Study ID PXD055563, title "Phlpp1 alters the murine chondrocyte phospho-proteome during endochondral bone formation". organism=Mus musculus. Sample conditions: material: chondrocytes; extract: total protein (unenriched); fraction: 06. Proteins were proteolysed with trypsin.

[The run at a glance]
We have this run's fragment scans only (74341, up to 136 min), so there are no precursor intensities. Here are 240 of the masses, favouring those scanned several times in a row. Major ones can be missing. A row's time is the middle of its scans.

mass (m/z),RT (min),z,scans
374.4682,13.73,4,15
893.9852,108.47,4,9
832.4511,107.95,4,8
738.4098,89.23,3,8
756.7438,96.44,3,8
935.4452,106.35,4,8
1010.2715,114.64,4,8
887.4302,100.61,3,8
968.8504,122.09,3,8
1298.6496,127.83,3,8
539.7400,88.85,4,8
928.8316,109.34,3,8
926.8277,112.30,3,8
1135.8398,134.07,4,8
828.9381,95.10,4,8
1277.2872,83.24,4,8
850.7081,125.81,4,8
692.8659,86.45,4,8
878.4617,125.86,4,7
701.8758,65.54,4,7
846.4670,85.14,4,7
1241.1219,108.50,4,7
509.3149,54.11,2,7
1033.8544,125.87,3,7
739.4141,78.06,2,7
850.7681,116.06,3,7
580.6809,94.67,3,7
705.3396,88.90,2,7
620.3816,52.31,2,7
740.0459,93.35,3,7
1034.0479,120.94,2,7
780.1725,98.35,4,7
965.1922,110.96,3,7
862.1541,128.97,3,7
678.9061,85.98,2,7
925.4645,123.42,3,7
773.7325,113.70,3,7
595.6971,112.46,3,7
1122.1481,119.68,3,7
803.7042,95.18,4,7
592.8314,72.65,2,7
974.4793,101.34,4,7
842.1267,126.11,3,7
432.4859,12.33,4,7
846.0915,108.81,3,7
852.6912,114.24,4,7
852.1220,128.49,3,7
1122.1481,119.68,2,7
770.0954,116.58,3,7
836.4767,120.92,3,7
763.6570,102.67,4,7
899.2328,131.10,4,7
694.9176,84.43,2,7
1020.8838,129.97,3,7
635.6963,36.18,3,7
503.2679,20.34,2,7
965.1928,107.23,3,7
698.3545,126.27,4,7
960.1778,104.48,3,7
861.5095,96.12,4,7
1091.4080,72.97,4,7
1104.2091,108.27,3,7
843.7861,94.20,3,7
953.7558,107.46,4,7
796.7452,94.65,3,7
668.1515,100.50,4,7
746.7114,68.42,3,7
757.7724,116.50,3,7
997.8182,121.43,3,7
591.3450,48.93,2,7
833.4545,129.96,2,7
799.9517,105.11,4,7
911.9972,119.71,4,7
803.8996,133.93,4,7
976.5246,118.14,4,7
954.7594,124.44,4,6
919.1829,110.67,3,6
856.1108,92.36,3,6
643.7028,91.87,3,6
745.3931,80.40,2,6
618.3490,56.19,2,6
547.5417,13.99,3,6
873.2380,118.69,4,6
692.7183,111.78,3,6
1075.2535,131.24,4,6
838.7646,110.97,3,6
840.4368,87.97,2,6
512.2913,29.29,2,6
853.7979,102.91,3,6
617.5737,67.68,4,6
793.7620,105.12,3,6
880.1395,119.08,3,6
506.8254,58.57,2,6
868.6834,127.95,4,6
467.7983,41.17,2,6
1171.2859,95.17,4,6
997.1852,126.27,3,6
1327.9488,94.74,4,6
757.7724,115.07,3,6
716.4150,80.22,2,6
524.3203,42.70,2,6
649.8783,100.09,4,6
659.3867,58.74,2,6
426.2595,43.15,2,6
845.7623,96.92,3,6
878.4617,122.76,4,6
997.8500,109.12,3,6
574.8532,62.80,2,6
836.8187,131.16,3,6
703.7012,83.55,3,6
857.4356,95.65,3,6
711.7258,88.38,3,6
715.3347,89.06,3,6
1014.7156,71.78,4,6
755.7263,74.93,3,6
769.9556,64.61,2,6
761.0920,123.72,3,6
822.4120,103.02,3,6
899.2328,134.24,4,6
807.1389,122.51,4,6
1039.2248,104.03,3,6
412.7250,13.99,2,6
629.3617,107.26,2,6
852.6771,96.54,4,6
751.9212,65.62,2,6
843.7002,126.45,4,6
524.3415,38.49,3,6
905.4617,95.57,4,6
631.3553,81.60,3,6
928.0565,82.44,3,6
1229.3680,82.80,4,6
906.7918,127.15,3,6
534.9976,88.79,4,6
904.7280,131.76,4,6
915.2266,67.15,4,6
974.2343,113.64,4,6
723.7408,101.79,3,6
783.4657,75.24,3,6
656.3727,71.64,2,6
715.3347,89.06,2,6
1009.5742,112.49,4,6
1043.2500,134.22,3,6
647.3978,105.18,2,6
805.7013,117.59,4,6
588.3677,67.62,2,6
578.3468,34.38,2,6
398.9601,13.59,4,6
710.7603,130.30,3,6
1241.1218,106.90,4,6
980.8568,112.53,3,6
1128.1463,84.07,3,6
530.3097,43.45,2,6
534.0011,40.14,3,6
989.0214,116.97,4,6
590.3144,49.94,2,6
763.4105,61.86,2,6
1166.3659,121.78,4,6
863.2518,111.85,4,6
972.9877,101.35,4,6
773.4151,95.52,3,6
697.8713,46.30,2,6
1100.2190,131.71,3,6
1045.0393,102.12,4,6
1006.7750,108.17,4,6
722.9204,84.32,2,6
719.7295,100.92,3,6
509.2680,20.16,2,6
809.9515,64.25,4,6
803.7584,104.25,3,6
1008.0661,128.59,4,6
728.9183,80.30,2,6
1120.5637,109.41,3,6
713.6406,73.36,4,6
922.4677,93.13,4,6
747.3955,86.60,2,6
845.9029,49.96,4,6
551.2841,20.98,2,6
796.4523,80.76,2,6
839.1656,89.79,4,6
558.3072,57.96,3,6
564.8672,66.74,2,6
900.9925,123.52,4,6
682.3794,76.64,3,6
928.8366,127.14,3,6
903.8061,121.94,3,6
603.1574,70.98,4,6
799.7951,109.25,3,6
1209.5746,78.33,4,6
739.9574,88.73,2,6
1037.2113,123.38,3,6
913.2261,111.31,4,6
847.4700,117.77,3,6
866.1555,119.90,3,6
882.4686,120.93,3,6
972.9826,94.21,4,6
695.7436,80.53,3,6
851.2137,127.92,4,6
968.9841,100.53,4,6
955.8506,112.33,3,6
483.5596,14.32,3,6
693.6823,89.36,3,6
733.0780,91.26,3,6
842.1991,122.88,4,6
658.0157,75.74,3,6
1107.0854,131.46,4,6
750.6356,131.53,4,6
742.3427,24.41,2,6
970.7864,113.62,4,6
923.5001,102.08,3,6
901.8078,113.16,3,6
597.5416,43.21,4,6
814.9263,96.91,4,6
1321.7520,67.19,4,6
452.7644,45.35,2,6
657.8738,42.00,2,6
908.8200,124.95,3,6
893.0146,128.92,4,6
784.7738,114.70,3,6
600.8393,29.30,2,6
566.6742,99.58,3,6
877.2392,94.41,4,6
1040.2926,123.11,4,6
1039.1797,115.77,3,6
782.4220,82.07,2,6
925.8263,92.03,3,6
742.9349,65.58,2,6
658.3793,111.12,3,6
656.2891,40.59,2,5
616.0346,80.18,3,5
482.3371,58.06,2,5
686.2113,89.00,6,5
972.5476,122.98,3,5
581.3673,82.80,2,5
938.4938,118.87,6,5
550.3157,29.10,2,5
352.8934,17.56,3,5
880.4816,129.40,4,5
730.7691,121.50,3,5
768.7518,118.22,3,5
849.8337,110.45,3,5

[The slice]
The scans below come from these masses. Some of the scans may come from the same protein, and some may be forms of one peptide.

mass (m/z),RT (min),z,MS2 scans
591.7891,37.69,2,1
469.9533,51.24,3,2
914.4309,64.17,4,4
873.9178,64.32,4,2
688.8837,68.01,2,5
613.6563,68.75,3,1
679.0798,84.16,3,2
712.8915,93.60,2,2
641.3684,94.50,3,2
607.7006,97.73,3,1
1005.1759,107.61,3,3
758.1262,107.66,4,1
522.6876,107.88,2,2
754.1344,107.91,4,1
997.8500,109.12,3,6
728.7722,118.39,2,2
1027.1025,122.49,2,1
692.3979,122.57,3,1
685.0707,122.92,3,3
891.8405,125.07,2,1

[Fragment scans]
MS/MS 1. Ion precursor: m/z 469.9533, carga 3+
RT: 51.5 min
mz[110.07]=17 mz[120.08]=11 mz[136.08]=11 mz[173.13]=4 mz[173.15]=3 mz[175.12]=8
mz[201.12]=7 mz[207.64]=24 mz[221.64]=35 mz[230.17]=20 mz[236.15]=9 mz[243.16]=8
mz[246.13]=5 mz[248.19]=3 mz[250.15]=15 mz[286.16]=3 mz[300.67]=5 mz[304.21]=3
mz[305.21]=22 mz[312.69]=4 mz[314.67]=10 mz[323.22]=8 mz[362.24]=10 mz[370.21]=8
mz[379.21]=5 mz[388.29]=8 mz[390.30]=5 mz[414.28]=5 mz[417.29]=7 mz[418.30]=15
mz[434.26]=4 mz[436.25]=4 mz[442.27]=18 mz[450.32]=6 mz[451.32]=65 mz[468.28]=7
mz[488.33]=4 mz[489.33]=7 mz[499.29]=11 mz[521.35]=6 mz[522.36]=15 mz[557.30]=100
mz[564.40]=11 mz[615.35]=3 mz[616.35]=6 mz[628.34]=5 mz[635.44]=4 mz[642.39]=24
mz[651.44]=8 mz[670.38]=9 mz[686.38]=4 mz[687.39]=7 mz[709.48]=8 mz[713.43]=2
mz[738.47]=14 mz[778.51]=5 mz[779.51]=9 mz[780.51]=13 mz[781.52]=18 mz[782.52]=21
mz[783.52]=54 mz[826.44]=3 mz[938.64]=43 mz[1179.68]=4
Ion assignments: 451.32 = y1 | 564.40 = y2 | 651.44 = y3 | 738.47 = y4 | 442.27 = b1 | 221.64 = b1++ | 557.30 = b2 | 670.38 = b3 | 379.21 = b4++ | 370.21 = b4-H2O++ | 826.44 = b5-H2O | 414.28 = a1 | 642.39 = a3 | 110.07 = H immonium | 305.21 = whole tag
Peptide: (+304.21)-HDISSIK(+304.21), secure

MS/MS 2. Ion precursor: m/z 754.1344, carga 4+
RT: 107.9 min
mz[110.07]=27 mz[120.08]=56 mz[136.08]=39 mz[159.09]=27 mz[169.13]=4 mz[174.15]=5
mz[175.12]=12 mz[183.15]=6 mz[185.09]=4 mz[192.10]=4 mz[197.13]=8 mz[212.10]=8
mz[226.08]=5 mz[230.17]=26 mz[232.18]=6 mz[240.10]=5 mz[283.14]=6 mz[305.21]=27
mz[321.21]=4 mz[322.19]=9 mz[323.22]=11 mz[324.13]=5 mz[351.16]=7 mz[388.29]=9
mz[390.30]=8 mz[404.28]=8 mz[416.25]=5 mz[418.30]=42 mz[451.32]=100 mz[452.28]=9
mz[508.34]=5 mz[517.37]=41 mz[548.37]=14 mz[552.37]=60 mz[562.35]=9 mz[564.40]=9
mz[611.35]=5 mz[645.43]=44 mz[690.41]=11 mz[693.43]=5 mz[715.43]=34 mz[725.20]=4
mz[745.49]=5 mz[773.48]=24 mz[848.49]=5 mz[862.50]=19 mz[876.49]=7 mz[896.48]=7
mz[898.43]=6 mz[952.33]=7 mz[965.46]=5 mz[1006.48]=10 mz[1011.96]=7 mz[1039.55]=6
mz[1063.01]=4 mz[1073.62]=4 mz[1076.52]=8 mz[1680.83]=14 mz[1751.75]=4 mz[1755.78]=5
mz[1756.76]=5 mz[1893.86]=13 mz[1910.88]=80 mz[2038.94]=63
Ion assignments: 451.32 = y1 | 552.37 = y2 | 715.43 = y3 | 862.50 = y4 | 418.30 = b1 | 517.37 = b2 | 645.43 = b3 | 773.48 = b4 | 1073.62 = b6 | 1680.83 = b11 | 1910.88 = b13 | 2038.94 = b14 | 1893.86 = b13-NH3 | 390.30 = a1 | 745.49 = a4 | 120.08 = F immonium | 136.08 = Y immonium | 159.09 = W immonium | 305.21 = whole tag
Peptide: (+304.21)-LVQQWNLQDNDDDQLFYTK(+304.21) with a sodium ion in place of a proton (+21.982 Da); the site is not settled, probable

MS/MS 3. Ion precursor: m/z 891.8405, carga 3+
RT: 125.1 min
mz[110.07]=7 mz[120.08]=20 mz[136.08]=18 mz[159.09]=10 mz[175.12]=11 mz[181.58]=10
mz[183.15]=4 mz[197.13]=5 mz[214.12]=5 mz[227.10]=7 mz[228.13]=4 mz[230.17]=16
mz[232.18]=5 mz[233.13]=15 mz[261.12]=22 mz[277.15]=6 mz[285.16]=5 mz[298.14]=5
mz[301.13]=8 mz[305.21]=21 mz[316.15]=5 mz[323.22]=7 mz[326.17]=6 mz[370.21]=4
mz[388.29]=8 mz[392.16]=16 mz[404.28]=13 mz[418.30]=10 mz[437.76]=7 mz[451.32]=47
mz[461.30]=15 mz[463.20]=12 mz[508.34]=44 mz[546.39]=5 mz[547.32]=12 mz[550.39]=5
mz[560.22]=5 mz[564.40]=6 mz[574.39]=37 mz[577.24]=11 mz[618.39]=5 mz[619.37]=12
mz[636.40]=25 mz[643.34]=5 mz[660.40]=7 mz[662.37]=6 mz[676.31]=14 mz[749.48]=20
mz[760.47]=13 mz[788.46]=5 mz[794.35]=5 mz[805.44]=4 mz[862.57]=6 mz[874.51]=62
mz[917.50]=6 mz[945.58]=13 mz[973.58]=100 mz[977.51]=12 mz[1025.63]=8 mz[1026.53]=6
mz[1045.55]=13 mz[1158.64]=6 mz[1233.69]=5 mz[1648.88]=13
Ion assignments: 451.32 = y1 | 508.34 = y2 | 636.40 = y3 | 749.48 = y4 | 862.57 = y5 | 1025.63 = y6 | 404.28 = b1 | 461.30 = b2 | 574.39 = b3 | 760.47 = b4 | 874.51 = b5 | 973.58 = b6 | 1233.69 = b8 | 1648.88 = b12 | 618.39 = y3-H2O | 619.37 = y3-NH3 | 546.39 = a3 | 945.58 = a6 | 197.13 = int. VP | 214.12 = int. NV | 233.13 = int. PY-CO | 261.12 = int. PY | 285.16 = int. ANV | 301.13 = int. WN | 392.16 = int. PYM | 463.20 = int. PYMA | 577.24 = int. PYMAN | 676.31 = int. PYMANV | 136.08 = Y immonium | 159.09 = W immonium | 305.21 = whole tag
Peptide: (+304.21)-VGIWNVPYMANVYLIQGK(+304.21), secure

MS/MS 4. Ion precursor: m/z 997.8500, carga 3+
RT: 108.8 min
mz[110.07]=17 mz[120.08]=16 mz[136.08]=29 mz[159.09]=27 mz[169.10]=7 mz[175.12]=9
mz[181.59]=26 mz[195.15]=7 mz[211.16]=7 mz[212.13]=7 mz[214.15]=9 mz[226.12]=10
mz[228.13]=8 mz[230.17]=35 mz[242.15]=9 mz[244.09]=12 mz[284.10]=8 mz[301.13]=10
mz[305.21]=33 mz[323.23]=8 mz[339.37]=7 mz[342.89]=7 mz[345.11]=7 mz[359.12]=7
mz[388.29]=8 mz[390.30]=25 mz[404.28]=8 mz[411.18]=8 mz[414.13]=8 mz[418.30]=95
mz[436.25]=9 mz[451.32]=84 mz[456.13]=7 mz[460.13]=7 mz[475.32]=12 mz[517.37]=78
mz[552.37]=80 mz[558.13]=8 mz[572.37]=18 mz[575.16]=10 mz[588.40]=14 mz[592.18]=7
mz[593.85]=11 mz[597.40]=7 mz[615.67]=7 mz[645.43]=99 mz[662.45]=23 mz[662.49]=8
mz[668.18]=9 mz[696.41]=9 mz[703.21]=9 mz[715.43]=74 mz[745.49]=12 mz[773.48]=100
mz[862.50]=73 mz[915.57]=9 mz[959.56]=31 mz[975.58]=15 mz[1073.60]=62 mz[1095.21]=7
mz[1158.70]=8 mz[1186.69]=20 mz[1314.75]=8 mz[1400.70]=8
Against scan 2, the neutral mass is about 21.98 Da lighter. The peaks in common include that scan's b2, b3, b4, b6, y1, y2, y3 and y4.
Ion assignments: 451.32 = y1 | 552.37 = y2 | 715.43 = y3 | 862.50 = y4 | 975.58 = y5 | 418.30 = b1 | 517.37 = b2 | 645.43 = b3 | 773.48 = b4 | 959.56 = b5 | 1073.60 = b6 | 1186.69 = b7 | 1314.75 = b8 | 390.30 = a1 | 745.49 = a4 | 1158.70 = a7 | 214.15 = int. LQ-CO | 228.13 = int. VQ | 242.15 = int. LQ | 244.09 = int. QD | 301.13 = int. WN | 345.11 = int. DND | 359.12 = int. DDQ | 460.13 = int. DNDD | 120.08 = F immonium | 136.08 = Y immonium | 159.09 = W immonium | 305.21 = whole tag
Peptide: (+304.21)-LVQQWNLQDNDDDQLFYTK(+304.21), secure

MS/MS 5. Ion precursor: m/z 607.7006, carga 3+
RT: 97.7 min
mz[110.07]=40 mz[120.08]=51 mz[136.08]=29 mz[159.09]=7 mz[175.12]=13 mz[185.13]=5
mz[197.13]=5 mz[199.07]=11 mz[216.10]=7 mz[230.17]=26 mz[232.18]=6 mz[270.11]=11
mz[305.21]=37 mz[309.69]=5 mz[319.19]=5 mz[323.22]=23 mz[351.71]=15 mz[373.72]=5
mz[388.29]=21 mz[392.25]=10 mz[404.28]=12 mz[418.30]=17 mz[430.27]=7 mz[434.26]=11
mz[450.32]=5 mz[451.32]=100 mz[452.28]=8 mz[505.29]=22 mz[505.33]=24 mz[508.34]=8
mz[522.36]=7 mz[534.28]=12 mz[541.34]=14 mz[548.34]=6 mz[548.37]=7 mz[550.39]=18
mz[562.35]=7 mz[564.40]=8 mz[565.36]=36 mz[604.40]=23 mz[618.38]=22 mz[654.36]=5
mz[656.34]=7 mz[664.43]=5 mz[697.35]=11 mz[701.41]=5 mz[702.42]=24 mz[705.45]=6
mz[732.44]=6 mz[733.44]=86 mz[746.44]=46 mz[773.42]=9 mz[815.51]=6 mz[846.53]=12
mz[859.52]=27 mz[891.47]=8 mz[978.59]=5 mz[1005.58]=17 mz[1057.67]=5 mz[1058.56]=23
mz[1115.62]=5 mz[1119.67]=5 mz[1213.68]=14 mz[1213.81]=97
Ion assignments: 451.32 = y1 | 565.36 = y2 | 702.42 = y3 | 351.71 = y3++ | 815.51 = y4 | 434.26 = b1 | 505.29 = b2 | 618.38 = b3 | 746.44 = b4 | 859.52 = b5 | 1119.67 = b7 | 548.34 = y2-NH3 | 110.07 = H immonium | 120.08 = F immonium | 305.21 = whole tag
Peptide: (+304.21)-EALQLFIHNK(+304.21), secure

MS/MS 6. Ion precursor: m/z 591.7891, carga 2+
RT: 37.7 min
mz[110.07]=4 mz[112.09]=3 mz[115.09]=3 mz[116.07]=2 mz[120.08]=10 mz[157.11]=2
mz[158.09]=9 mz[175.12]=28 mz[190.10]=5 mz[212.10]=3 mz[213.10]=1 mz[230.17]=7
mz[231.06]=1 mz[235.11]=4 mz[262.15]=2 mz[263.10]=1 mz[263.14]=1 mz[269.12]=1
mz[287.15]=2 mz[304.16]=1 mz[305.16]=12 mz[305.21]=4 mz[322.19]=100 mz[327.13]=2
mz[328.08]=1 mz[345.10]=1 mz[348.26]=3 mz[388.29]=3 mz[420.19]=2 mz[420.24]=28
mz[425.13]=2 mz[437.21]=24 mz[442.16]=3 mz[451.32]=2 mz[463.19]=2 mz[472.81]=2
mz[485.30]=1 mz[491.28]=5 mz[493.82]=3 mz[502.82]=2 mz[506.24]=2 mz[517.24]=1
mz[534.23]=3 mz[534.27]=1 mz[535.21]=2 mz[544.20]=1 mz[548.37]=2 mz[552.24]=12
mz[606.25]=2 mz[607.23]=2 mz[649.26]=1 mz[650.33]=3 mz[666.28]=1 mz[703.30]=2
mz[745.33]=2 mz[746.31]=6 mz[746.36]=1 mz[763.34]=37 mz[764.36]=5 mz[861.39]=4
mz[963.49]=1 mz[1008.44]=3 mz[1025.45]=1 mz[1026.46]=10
Ion assignments: 175.12 = y1 | 322.19 = y2 | 437.21 = y3 | 552.24 = y4 | 666.28 = y5 | 763.34 = y6 | 420.24 = b1 | 746.36 = b4 | 861.39 = b5 | 157.11 = y1-H2O | 158.09 = y1-NH3 | 305.16 = y2-NH3 | 420.19 = y3-NH3 | 534.23 = y4-H2O | 535.21 = y4-NH3 | 649.26 = y5-NH3 | 745.33 = y6-H2O | 746.31 = y6-NH3 | 212.10 = int. PN | 231.06 = int. N(+0.98)D | 235.11 = int. DF-CO | 263.10 = int. DF | 327.13 = int. PNN(+0.98) | 345.10 = int. NN(+0.98)D | 442.16 = int. PNN(+0.98)D | 112.09 = R-NH3 immonium | 120.08 = F immonium | 305.21 = whole tag
Peptide: (+304.21)-DPNN(+0.98)DFR, secure

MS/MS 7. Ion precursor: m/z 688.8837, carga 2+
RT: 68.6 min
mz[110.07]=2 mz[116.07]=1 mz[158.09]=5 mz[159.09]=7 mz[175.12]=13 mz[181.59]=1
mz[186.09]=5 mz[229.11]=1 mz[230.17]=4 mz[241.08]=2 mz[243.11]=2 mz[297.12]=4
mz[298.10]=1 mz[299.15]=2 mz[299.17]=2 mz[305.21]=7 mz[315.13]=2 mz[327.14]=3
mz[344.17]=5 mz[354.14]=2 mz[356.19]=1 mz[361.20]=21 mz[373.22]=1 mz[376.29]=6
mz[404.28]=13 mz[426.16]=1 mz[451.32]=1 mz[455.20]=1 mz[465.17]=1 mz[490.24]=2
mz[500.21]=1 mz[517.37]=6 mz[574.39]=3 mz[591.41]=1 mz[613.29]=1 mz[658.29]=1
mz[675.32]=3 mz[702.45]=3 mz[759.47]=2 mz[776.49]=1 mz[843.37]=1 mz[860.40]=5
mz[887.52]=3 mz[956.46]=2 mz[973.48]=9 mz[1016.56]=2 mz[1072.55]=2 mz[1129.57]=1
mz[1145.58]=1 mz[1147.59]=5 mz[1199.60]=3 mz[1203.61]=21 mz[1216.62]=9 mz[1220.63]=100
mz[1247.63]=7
Ion assignments: 175.12 = y1 | 361.20 = y2 | 490.24 = y3 | 675.32 = y5 | 860.40 = y7 | 973.48 = y8 | 404.28 = b1 | 517.37 = b2 | 574.39 = b3 | 702.45 = b4 | 759.47 = b5 | 887.52 = b6 | 1016.56 = b7 | 158.09 = y1-NH3 | 344.17 = y2-NH3 | 658.29 = y5-NH3 | 843.37 = y7-NH3 | 956.46 = y8-NH3 | 376.29 = a1 | 243.11 = int. GQG | 297.12 = int. GQE-H2O | 299.17 = int. LGQ | 315.13 = int. GQE | 356.19 = int. LGQG | 159.09 = W immonium | 305.21 = whole tag
Peptide: (+304.21)-VLGQGQEWR, secure

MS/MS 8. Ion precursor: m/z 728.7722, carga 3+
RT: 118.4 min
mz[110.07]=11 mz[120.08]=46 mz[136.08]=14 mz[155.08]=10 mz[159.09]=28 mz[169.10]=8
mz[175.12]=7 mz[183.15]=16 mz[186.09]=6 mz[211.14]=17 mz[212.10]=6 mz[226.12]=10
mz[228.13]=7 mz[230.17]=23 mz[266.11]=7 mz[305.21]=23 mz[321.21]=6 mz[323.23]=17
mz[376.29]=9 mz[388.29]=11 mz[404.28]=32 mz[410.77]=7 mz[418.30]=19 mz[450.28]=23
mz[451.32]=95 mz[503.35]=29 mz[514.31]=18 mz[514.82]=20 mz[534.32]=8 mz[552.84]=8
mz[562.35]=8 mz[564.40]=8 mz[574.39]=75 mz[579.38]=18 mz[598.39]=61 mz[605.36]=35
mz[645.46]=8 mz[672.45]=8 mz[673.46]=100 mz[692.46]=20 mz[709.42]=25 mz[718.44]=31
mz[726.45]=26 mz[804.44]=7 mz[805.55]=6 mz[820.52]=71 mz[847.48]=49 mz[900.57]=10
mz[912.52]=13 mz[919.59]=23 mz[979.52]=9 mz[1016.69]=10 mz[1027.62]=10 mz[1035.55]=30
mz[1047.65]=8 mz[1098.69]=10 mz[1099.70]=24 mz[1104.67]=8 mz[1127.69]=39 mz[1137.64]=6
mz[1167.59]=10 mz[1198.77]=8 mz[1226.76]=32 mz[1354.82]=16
Ion assignments: nothing assigned
Peptide: unidentified
Several fragments fit a peptide of similar m/z: (+304.21)-GATALEMGMPLLLQK(+304.21)/3 at m/z 727.76, with 451.32 = y1 | 534.32 = b3 | 579.38 = y2 | 605.36 = b4 | 692.46 = y3 | 718.44 = b5 | 805.55 = y4 | 847.48 = b6 | 1035.55 = b8

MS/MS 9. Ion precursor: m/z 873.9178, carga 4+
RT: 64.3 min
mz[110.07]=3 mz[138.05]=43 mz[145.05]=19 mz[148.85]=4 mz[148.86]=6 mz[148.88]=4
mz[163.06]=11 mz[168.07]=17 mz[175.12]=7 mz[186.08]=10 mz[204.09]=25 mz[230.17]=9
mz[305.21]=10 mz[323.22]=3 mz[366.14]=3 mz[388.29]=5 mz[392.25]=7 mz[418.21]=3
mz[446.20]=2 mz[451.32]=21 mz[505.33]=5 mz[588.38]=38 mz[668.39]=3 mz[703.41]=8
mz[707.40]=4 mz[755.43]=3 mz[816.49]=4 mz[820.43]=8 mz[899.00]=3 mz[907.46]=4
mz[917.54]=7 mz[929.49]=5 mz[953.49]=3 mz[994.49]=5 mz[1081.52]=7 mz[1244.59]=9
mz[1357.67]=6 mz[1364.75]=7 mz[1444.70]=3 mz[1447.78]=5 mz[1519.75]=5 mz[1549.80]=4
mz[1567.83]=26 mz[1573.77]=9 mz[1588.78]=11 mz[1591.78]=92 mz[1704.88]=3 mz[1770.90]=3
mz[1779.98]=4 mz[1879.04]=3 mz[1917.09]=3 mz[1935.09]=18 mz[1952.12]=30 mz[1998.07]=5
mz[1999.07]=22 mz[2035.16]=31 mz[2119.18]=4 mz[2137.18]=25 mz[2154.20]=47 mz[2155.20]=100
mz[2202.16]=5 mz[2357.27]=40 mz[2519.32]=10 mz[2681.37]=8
Ion assignments: 451.32 = y1 | 588.38 = y2 | 703.41 = y3 | 816.49 = y4 | 917.54 = y5 | 1364.75 = b9 | 138.05 = HexNAc fragment oxonium | 168.07 = HexNAc-2H2O oxonium | 186.08 = HexNAc-H2O oxonium | 204.09 = HexNAc oxonium | 366.14 = HexHexNAc oxonium | 1952.12 = Y0 | 2155.20 = Y1 | 110.07 = H immonium | 305.21 = whole tag
Peptide: (+304.21)-REAFN(+1540.53)ITLDHK(+304.21), probable

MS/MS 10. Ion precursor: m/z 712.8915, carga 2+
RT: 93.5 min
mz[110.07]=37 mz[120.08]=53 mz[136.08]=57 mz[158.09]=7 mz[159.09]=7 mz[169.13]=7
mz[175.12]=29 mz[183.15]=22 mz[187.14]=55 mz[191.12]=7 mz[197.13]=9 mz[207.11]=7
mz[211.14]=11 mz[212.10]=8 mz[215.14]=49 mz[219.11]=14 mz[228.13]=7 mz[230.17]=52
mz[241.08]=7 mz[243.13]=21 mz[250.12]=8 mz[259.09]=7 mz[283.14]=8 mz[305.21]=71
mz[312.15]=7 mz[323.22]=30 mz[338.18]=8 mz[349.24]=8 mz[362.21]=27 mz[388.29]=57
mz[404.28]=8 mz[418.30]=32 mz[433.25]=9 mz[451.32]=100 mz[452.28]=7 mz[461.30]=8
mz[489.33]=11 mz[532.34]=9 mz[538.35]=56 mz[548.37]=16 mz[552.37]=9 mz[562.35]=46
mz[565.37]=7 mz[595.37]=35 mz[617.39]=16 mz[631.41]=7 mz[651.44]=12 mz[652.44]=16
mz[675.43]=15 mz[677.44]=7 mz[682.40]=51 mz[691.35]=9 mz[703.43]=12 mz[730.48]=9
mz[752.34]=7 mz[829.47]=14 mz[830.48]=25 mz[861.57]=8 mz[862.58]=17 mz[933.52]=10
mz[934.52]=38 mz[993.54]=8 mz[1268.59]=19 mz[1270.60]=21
Ion assignments: 451.32 = y1 | 538.35 = y2 | 595.37 = y3 | 682.40 = y4 | 829.47 = y5 | 215.14 = b2 | 362.21 = b3 | 433.25 = b4 | 197.13 = b2-H2O | 187.14 = a2 | 120.08 = F immonium | 136.08 = Y immonium | 305.21 = whole tag
Peptide: TIFAYFSGSK(+304.21), secure

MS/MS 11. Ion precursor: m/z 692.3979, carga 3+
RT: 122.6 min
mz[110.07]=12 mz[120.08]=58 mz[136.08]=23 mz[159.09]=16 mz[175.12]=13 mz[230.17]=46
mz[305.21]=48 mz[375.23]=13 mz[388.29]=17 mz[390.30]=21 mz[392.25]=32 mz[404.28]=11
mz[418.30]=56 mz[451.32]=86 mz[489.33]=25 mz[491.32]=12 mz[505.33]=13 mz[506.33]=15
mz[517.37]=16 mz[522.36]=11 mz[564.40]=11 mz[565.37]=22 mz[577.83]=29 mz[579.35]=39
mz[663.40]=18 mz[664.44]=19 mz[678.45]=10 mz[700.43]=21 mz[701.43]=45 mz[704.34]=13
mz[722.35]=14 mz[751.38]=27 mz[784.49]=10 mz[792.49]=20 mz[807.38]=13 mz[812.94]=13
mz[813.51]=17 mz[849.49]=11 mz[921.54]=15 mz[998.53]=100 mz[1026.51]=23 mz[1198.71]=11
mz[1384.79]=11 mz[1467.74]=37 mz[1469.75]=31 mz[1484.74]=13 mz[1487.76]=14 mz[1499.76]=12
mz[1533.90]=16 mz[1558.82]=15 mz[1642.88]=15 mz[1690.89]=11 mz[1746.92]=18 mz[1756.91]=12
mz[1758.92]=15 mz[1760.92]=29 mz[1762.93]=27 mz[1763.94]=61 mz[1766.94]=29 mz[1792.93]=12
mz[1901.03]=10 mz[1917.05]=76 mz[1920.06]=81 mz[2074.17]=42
Ion assignments: nothing assigned
Peptide: no reliable match

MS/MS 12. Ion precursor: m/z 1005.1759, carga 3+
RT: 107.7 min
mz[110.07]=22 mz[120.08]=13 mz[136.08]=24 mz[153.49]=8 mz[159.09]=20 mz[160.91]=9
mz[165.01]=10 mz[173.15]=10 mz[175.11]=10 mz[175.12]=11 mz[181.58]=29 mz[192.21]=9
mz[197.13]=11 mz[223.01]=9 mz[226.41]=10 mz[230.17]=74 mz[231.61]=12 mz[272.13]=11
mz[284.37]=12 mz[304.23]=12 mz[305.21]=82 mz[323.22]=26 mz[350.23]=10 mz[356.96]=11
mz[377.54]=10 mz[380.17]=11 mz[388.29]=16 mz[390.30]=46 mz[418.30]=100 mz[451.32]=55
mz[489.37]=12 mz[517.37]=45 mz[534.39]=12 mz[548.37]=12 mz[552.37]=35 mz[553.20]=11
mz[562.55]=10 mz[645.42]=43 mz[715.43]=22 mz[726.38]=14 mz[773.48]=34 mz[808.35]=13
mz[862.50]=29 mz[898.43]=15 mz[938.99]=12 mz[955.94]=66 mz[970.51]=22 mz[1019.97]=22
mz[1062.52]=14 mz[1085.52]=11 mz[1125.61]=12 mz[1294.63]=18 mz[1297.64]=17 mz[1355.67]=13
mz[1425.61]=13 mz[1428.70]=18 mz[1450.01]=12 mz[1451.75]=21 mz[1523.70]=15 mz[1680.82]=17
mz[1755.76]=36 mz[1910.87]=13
The same neutral mass as scan 2, at another charge and at about the same time. The peaks in common include that scan's b3, b4, b11, b13, y1, y2, y3 and y4.
Ion assignments: 451.32 = y1 | 552.37 = y2 | 715.43 = y3 | 862.50 = y4 | 418.30 = b1 | 517.37 = b2 | 645.42 = b3 | 773.48 = b4 | 1451.75 = b9 | 1680.82 = b11 | 1910.87 = b13 | 390.30 = a1 | 489.37 = a2 | 120.08 = F immonium | 136.08 = Y immonium | 159.09 = W immonium | 305.21 = whole tag
Peptide: (+304.21)-LVQQWNLQDNDDDQLFYTK(+304.21) with a sodium ion in place of a proton (+21.982 Da) (unlocalised), probable

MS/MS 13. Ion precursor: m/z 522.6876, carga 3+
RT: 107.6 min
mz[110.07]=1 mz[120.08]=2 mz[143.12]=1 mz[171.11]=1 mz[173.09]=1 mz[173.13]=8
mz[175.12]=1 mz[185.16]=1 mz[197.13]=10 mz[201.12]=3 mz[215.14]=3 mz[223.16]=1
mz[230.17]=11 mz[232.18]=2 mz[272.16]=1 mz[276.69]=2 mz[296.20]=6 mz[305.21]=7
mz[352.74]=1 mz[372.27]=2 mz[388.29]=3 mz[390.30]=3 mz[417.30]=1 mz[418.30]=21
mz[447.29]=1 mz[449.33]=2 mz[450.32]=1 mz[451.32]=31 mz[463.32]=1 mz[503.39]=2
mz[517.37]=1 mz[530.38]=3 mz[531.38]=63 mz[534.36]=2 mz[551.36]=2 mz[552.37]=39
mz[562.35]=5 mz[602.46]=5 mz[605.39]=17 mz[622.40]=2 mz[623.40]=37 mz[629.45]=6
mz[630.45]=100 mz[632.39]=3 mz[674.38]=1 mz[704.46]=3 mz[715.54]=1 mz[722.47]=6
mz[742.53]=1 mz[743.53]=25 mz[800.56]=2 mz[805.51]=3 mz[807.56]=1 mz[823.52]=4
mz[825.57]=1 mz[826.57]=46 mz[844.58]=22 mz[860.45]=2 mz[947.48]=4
Ion assignments: 451.32 = y1 | 552.37 = y2 | 276.69 = y2++ | 623.40 = y3 | 722.47 = y4 | 823.52 = y5 | 418.30 = b1 | 531.38 = b2 | 630.45 = b3 | 743.53 = b4 | 844.58 = b5 | 534.36 = y2-H2O | 605.39 = y3-H2O | 704.46 = y4-H2O | 352.74 = y4-H2O++ | 805.51 = y5-H2O | 826.57 = b5-H2O | 390.30 = a1 | 503.39 = a2 | 602.46 = a3 | 715.54 = a4 | 143.12 = int. VA-CO | 171.11 = int. VA | 173.09 = int. AT | 173.13 = int. TV-CO | 197.13 = int. IT-H2O | 201.12 = int. TV | 215.14 = int. IT | 272.16 = int. TVA | 305.21 = whole tag
Peptide: (+304.21)-LLVITVATK(+304.21), uncertain or (+304.21)-LLVLTVATK(+304.21), uncertain

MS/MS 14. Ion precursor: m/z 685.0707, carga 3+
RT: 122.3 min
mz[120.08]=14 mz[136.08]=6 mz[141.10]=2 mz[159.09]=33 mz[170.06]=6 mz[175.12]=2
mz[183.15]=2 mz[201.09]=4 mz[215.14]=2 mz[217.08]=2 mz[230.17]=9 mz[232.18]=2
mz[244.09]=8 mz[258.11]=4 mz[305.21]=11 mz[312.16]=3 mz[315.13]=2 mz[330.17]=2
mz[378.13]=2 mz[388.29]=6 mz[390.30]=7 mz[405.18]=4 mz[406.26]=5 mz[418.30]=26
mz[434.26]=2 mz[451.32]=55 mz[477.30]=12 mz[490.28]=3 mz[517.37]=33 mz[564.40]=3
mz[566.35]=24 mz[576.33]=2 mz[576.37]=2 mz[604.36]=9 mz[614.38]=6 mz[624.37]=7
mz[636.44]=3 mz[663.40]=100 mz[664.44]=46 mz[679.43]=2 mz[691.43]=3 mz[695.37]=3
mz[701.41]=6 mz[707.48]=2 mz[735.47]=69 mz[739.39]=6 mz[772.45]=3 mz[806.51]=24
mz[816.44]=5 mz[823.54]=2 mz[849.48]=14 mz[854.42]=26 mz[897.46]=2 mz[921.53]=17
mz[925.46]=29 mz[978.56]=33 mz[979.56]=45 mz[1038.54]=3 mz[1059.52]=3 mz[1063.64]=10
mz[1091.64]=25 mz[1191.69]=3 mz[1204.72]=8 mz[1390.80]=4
Ion assignments: 451.32 = y1 | 566.35 = y2 | 663.40 = y3 | 849.48 = y4 | 418.30 = b1 | 517.37 = b2 | 664.44 = b3 | 735.47 = b4 | 806.51 = b5 | 921.53 = b6 | 978.56 = b7 | 1091.64 = b8 | 1204.72 = b9 | 1390.80 = b10 | 390.30 = a1 | 636.44 = a3 | 707.48 = a4 | 1063.64 = a8 | 244.09 = int. ADG | 258.11 = int. AAD | 315.13 = int. AADG | 405.18 = int. FAAD | 120.08 = F immonium | 159.09 = W immonium | 305.21 = whole tag
Peptide: (+304.21)-IVFAADGLLWPDK(+304.21), secure

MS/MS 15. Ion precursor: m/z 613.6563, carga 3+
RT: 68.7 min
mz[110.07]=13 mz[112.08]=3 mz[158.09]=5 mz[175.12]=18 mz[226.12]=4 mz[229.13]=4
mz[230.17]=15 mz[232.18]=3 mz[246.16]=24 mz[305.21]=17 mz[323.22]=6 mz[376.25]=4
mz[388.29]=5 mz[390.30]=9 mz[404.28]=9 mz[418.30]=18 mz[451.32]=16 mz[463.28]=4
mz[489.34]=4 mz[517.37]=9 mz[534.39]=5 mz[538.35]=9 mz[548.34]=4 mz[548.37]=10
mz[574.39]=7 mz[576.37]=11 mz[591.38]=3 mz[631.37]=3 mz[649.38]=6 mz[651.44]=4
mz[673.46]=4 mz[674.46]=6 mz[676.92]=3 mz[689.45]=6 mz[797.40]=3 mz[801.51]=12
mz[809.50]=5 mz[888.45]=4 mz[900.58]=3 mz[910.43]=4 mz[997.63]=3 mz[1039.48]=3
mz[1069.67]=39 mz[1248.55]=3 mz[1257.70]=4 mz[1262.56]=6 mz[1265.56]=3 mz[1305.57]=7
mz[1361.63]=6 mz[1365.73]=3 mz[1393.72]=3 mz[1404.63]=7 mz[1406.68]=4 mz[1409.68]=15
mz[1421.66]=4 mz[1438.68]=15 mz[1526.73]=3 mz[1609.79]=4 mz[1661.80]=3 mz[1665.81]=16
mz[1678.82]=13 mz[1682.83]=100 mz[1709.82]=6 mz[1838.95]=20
Ion assignments: 175.12 = y1 | 246.16 = y2 | 888.45 = y8 | 1039.48 = y9 | 1265.56 = y11 | 1421.66 = y13 | 418.30 = b1 | 517.37 = b2 | 574.39 = b3 | 1393.72 = b10 | 158.09 = y1-NH3 | 229.13 = y2-NH3 | 1248.55 = y11-NH3 | 1305.57 = y12-NH3 | 1404.63 = y13-NH3 | 390.30 = a1 | 1365.73 = a10 | 1838.95 = precursor | 305.21 = whole tag
Peptide: (+304.21)-IVGPEENLSQAEAR with a sodium ion in place of a proton (+21.982 Da); the site is not settled, probable

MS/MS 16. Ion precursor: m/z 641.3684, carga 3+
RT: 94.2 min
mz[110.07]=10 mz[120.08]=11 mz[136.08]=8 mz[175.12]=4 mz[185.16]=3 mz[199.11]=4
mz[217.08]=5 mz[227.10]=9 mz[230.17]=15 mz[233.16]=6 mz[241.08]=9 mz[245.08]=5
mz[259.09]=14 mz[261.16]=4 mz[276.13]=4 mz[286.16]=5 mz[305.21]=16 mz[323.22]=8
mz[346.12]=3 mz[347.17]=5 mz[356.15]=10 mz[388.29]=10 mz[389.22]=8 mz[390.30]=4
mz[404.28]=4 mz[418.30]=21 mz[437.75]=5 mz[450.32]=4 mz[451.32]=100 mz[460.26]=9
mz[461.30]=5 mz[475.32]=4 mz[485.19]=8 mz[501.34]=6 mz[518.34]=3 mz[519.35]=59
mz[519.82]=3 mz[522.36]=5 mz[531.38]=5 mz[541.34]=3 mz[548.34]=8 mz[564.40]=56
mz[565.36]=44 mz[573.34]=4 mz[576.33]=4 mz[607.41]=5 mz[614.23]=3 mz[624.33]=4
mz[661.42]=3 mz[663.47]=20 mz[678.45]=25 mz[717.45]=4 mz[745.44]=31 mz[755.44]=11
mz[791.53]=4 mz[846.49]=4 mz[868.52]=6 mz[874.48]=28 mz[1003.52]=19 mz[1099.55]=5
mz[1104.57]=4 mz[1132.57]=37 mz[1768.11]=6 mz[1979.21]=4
Ion assignments: 451.32 = y1 | 564.40 = y2 | 663.47 = y3 | 261.16 = b2 | 389.22 = b3 | 460.26 = b4 | 573.34 = b5 | 233.16 = a2 | 346.12 = int. TDE | 347.17 = int. FQA | 120.08 = F immonium | 305.21 = whole tag
Peptide: IFQALNGATDEVVLK(+304.21), secure

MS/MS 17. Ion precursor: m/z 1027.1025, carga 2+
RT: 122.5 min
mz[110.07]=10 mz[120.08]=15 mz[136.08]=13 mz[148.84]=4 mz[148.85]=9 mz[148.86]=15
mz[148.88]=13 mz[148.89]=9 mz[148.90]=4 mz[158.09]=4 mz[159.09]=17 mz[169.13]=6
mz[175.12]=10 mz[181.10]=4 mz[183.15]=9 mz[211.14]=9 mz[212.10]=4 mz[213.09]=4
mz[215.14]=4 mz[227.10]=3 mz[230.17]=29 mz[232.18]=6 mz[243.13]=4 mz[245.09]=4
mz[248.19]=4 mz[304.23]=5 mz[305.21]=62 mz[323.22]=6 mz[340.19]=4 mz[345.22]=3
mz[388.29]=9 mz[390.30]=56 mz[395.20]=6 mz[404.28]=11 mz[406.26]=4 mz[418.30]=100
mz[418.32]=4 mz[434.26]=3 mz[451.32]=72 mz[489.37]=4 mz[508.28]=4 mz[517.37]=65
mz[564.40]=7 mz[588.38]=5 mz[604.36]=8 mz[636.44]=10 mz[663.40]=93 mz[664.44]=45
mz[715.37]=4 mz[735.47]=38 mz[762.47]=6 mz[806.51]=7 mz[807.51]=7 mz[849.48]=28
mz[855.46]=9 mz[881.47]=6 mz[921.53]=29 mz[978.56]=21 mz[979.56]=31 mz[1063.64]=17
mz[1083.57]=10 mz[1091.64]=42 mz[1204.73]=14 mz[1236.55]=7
Same neutral mass as scan 14, in a different charge state and at about the same time. The peaks in common include that scan's b5, b6, b7, b8, b9, y1, y3 and y4.
Ion assignments: 451.32 = y1 | 663.40 = y3 | 849.48 = y4 | 418.30 = b1 | 517.37 = b2 | 664.44 = b3 | 735.47 = b4 | 806.51 = b5 | 921.53 = b6 | 978.56 = b7 | 1091.64 = b8 | 1204.73 = b9 | 390.30 = a1 | 489.37 = a2 | 636.44 = a3 | 1063.64 = a8 | 213.09 = int. PD | 120.08 = F immonium | 159.09 = W immonium | 305.21 = whole tag
Peptide: (+304.21)-IVFAADGLLWPDK(+304.21), secure

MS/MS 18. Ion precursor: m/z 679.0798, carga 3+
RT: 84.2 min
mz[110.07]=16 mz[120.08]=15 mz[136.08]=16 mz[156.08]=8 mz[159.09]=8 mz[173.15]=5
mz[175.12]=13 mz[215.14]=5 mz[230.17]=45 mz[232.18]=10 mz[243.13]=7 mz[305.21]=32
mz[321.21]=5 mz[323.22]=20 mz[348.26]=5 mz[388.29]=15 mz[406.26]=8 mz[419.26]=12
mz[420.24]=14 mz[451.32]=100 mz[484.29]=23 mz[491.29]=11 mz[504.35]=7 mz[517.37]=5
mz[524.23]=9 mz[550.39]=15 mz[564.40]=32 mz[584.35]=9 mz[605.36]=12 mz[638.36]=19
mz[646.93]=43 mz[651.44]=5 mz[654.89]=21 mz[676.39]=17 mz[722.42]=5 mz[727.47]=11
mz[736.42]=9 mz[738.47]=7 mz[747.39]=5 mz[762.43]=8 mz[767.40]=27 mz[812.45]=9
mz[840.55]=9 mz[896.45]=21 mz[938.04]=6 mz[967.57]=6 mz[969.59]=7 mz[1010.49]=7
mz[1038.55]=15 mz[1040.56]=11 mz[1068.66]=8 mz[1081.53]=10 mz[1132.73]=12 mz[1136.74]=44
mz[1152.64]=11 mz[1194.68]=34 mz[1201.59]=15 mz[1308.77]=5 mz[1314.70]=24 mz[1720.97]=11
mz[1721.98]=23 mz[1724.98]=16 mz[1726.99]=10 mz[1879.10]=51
Ion assignments: 451.32 = y1 | 564.40 = y2 | 727.47 = y3 | 840.55 = y4 | 969.59 = y5 | 1068.66 = y6 | 420.24 = b1 | 967.57 = b3 | 484.29 = b3++ | 1308.77 = b6 | 654.89 = b6++ | 736.42 = b7++ | 136.08 = Y immonium | 305.21 = whole tag
Peptide: (+304.21)-DK(+304.21)DVELYLK(+304.21), secure
Another precursor seems to contribute: (+304.21)-WFEENASQSTVK(+304.21)/3 at m/z 678.70, with 550.39 = y2 | 638.36 = b2 | 651.44 = y3 | 738.47 = y4 | 767.40 = b3 | 896.45 = b4 | 1010.49 = b5 | 1081.53 = b6

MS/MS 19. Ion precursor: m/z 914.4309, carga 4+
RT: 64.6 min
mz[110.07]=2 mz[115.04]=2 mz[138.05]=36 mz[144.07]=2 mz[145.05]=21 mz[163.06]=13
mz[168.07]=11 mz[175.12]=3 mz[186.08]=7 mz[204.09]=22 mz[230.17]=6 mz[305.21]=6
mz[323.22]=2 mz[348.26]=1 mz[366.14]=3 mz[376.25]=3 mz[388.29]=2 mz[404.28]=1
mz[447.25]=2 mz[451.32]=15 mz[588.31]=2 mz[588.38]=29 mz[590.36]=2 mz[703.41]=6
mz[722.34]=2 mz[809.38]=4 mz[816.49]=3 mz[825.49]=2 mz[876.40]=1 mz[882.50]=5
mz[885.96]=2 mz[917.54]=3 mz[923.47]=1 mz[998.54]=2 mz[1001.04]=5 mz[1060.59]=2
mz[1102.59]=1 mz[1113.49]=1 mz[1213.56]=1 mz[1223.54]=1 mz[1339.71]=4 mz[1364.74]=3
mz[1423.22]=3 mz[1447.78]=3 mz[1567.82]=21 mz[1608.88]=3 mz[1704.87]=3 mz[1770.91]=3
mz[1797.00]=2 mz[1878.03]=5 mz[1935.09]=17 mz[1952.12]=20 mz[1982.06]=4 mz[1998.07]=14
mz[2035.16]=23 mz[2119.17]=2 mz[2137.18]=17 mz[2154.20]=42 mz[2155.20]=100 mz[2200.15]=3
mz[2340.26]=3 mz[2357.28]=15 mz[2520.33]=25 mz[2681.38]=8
Ion assignments: 451.32 = y1 | 588.38 = y2 | 703.41 = y3 | 816.49 = y4 | 917.54 = y5 | 590.36 = b2 | 1364.74 = b9 | 138.05 = HexNAc fragment oxonium | 144.07 = HexNAc fragment oxonium | 168.07 = HexNAc-2H2O oxonium | 186.08 = HexNAc-H2O oxonium | 204.09 = HexNAc oxonium | 366.14 = HexHexNAc oxonium | 1952.12 = Y0 | 2155.20 = Y1 | 2520.33 = Y3 | 110.07 = H immonium | 305.21 = whole tag
Peptide: (+304.21)-REAFN(+1702.58)ITLDHK(+304.21), probable

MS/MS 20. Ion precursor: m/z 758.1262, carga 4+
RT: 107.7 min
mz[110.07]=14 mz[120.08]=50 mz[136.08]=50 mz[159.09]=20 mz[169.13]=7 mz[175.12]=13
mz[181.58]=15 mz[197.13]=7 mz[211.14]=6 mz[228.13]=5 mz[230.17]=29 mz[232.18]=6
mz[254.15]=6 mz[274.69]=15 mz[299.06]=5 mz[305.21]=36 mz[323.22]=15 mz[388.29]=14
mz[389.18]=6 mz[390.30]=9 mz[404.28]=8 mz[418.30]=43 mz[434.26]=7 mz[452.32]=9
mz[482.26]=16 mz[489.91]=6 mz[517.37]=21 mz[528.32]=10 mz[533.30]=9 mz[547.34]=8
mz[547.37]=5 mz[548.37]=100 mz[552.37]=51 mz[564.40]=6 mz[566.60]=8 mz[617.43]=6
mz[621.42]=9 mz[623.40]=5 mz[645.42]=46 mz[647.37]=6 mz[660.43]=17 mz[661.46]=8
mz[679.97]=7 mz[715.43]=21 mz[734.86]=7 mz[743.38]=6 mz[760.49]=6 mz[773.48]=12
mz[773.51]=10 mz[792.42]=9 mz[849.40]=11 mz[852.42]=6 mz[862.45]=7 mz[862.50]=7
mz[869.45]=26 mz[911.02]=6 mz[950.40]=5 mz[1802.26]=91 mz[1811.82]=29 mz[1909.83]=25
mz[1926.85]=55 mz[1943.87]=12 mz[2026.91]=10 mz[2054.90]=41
Relative to scan 4, the neutral mass is about 37.95 Da heavier. Shared peaks include scan 4's b1, b2, b3, b4, y2, y3 and y4.
Ion assignments: 552.37 = y2 | 715.43 = y3 | 862.50 = y4 | 418.30 = b1 | 517.37 = b2 | 645.42 = b3 | 773.48 = b4 | 1811.82 = b12 | 1926.85 = b13 | 2054.90 = b14 | 1909.83 = b13-NH3 | 390.30 = a1 | 617.43 = a3 | 2026.91 = a14 | 228.13 = int. VQ | 120.08 = F immonium | 136.08 = Y immonium | 159.09 = W immonium | 305.21 = whole tag
Peptide: (+304.21)-LVQQWNLQDNDDDQLFYTK(+304.21), carrying a calcium ion in place of two protons (+37.947 Da) at an undetermined site, probable

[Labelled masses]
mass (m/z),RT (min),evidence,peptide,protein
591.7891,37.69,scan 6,(+304.21)-DPNN(+0.98)DFR,Txndc17
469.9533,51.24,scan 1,(+304.21)-HDISSIK(+304.21),Plod2
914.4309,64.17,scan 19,(+304.21)-REAFN(+1702.58)ITLDHK(+304.21),Plod2
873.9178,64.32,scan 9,(+304.21)-REAFN(+1540.53)ITLDHK(+304.21),Plod2
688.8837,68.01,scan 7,(+304.21)-VLGQGQEWR,Plod2
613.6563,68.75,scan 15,"(+304.21)-IVGPEENLSQAEAR and a sodium ion in place of a proton (+21.982 Da), position not fixed by the fragments",Plod2
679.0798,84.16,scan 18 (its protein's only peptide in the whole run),(+304.21)-DK(+304.21)DVELYLK(+304.21),Tbc1d13 (rests on one peptide)
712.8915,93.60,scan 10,TIFAYFSGSK(+304.21),Txndc17
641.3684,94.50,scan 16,IFQALNGATDEVVLK(+304.21),Plod2
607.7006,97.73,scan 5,(+304.21)-EALQLFIHNK(+304.21),Plod2
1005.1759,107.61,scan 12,(+304.21)-LVQQWNLQDNDDDQLFYTK(+304.21) + a sodium ion in place of a proton (+21.982 Da) (site open),Plod2
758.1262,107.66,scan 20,(+304.21)-LVQQWNLQDNDDDQLFYTK(+304.21) with a calcium ion in place of two protons (+37.947 Da); the site is not settled,Plod2
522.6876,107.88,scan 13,(+304.21)-LLVITVATK(+304.21) (I or L uncertain),Plod2 (or a close relative)
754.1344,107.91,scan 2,(+304.21)-LVQQWNLQDNDDDQLFYTK(+304.21) with a sodium ion in place of a proton (+21.982 Da) (unlocalised),Plod2
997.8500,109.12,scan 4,(+304.21)-LVQQWNLQDNDDDQLFYTK(+304.21),Plod2
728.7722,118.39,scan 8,unassigned,-
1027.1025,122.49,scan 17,(+304.21)-IVFAADGLLWPDK(+304.21),Plod2
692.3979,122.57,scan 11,unassigned,-
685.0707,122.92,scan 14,(+304.21)-IVFAADGLLWPDK(+304.21),Plod2
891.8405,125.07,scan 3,(+304.21)-VGIWNVPYMANVYLIQGK(+304.21),Plod2

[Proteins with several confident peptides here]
- Scans 1, 2, 3, 4, 5, 7, 9, 12, 13, 14, 15, 16, 17, 19 and 20: 10 peptides of Procollagen-lysine,2-oxoglutarate 5-dioxygenase 2 (Plod2, Q9R0B9). These scans cover residues 39-47, 68-76, 136-148, 179-197, 205-215, 218-232, 326-335, 352-372 and 453-470 of its 737 residues. 1 of the peptides could also come from a close relative.
- Scans 6 and 10: 2 peptides of Thioredoxin domain-containing protein 17 (Txndc17, Q9CQM5). These scans cover residues 26-35 and 79-85 of its 123 residues.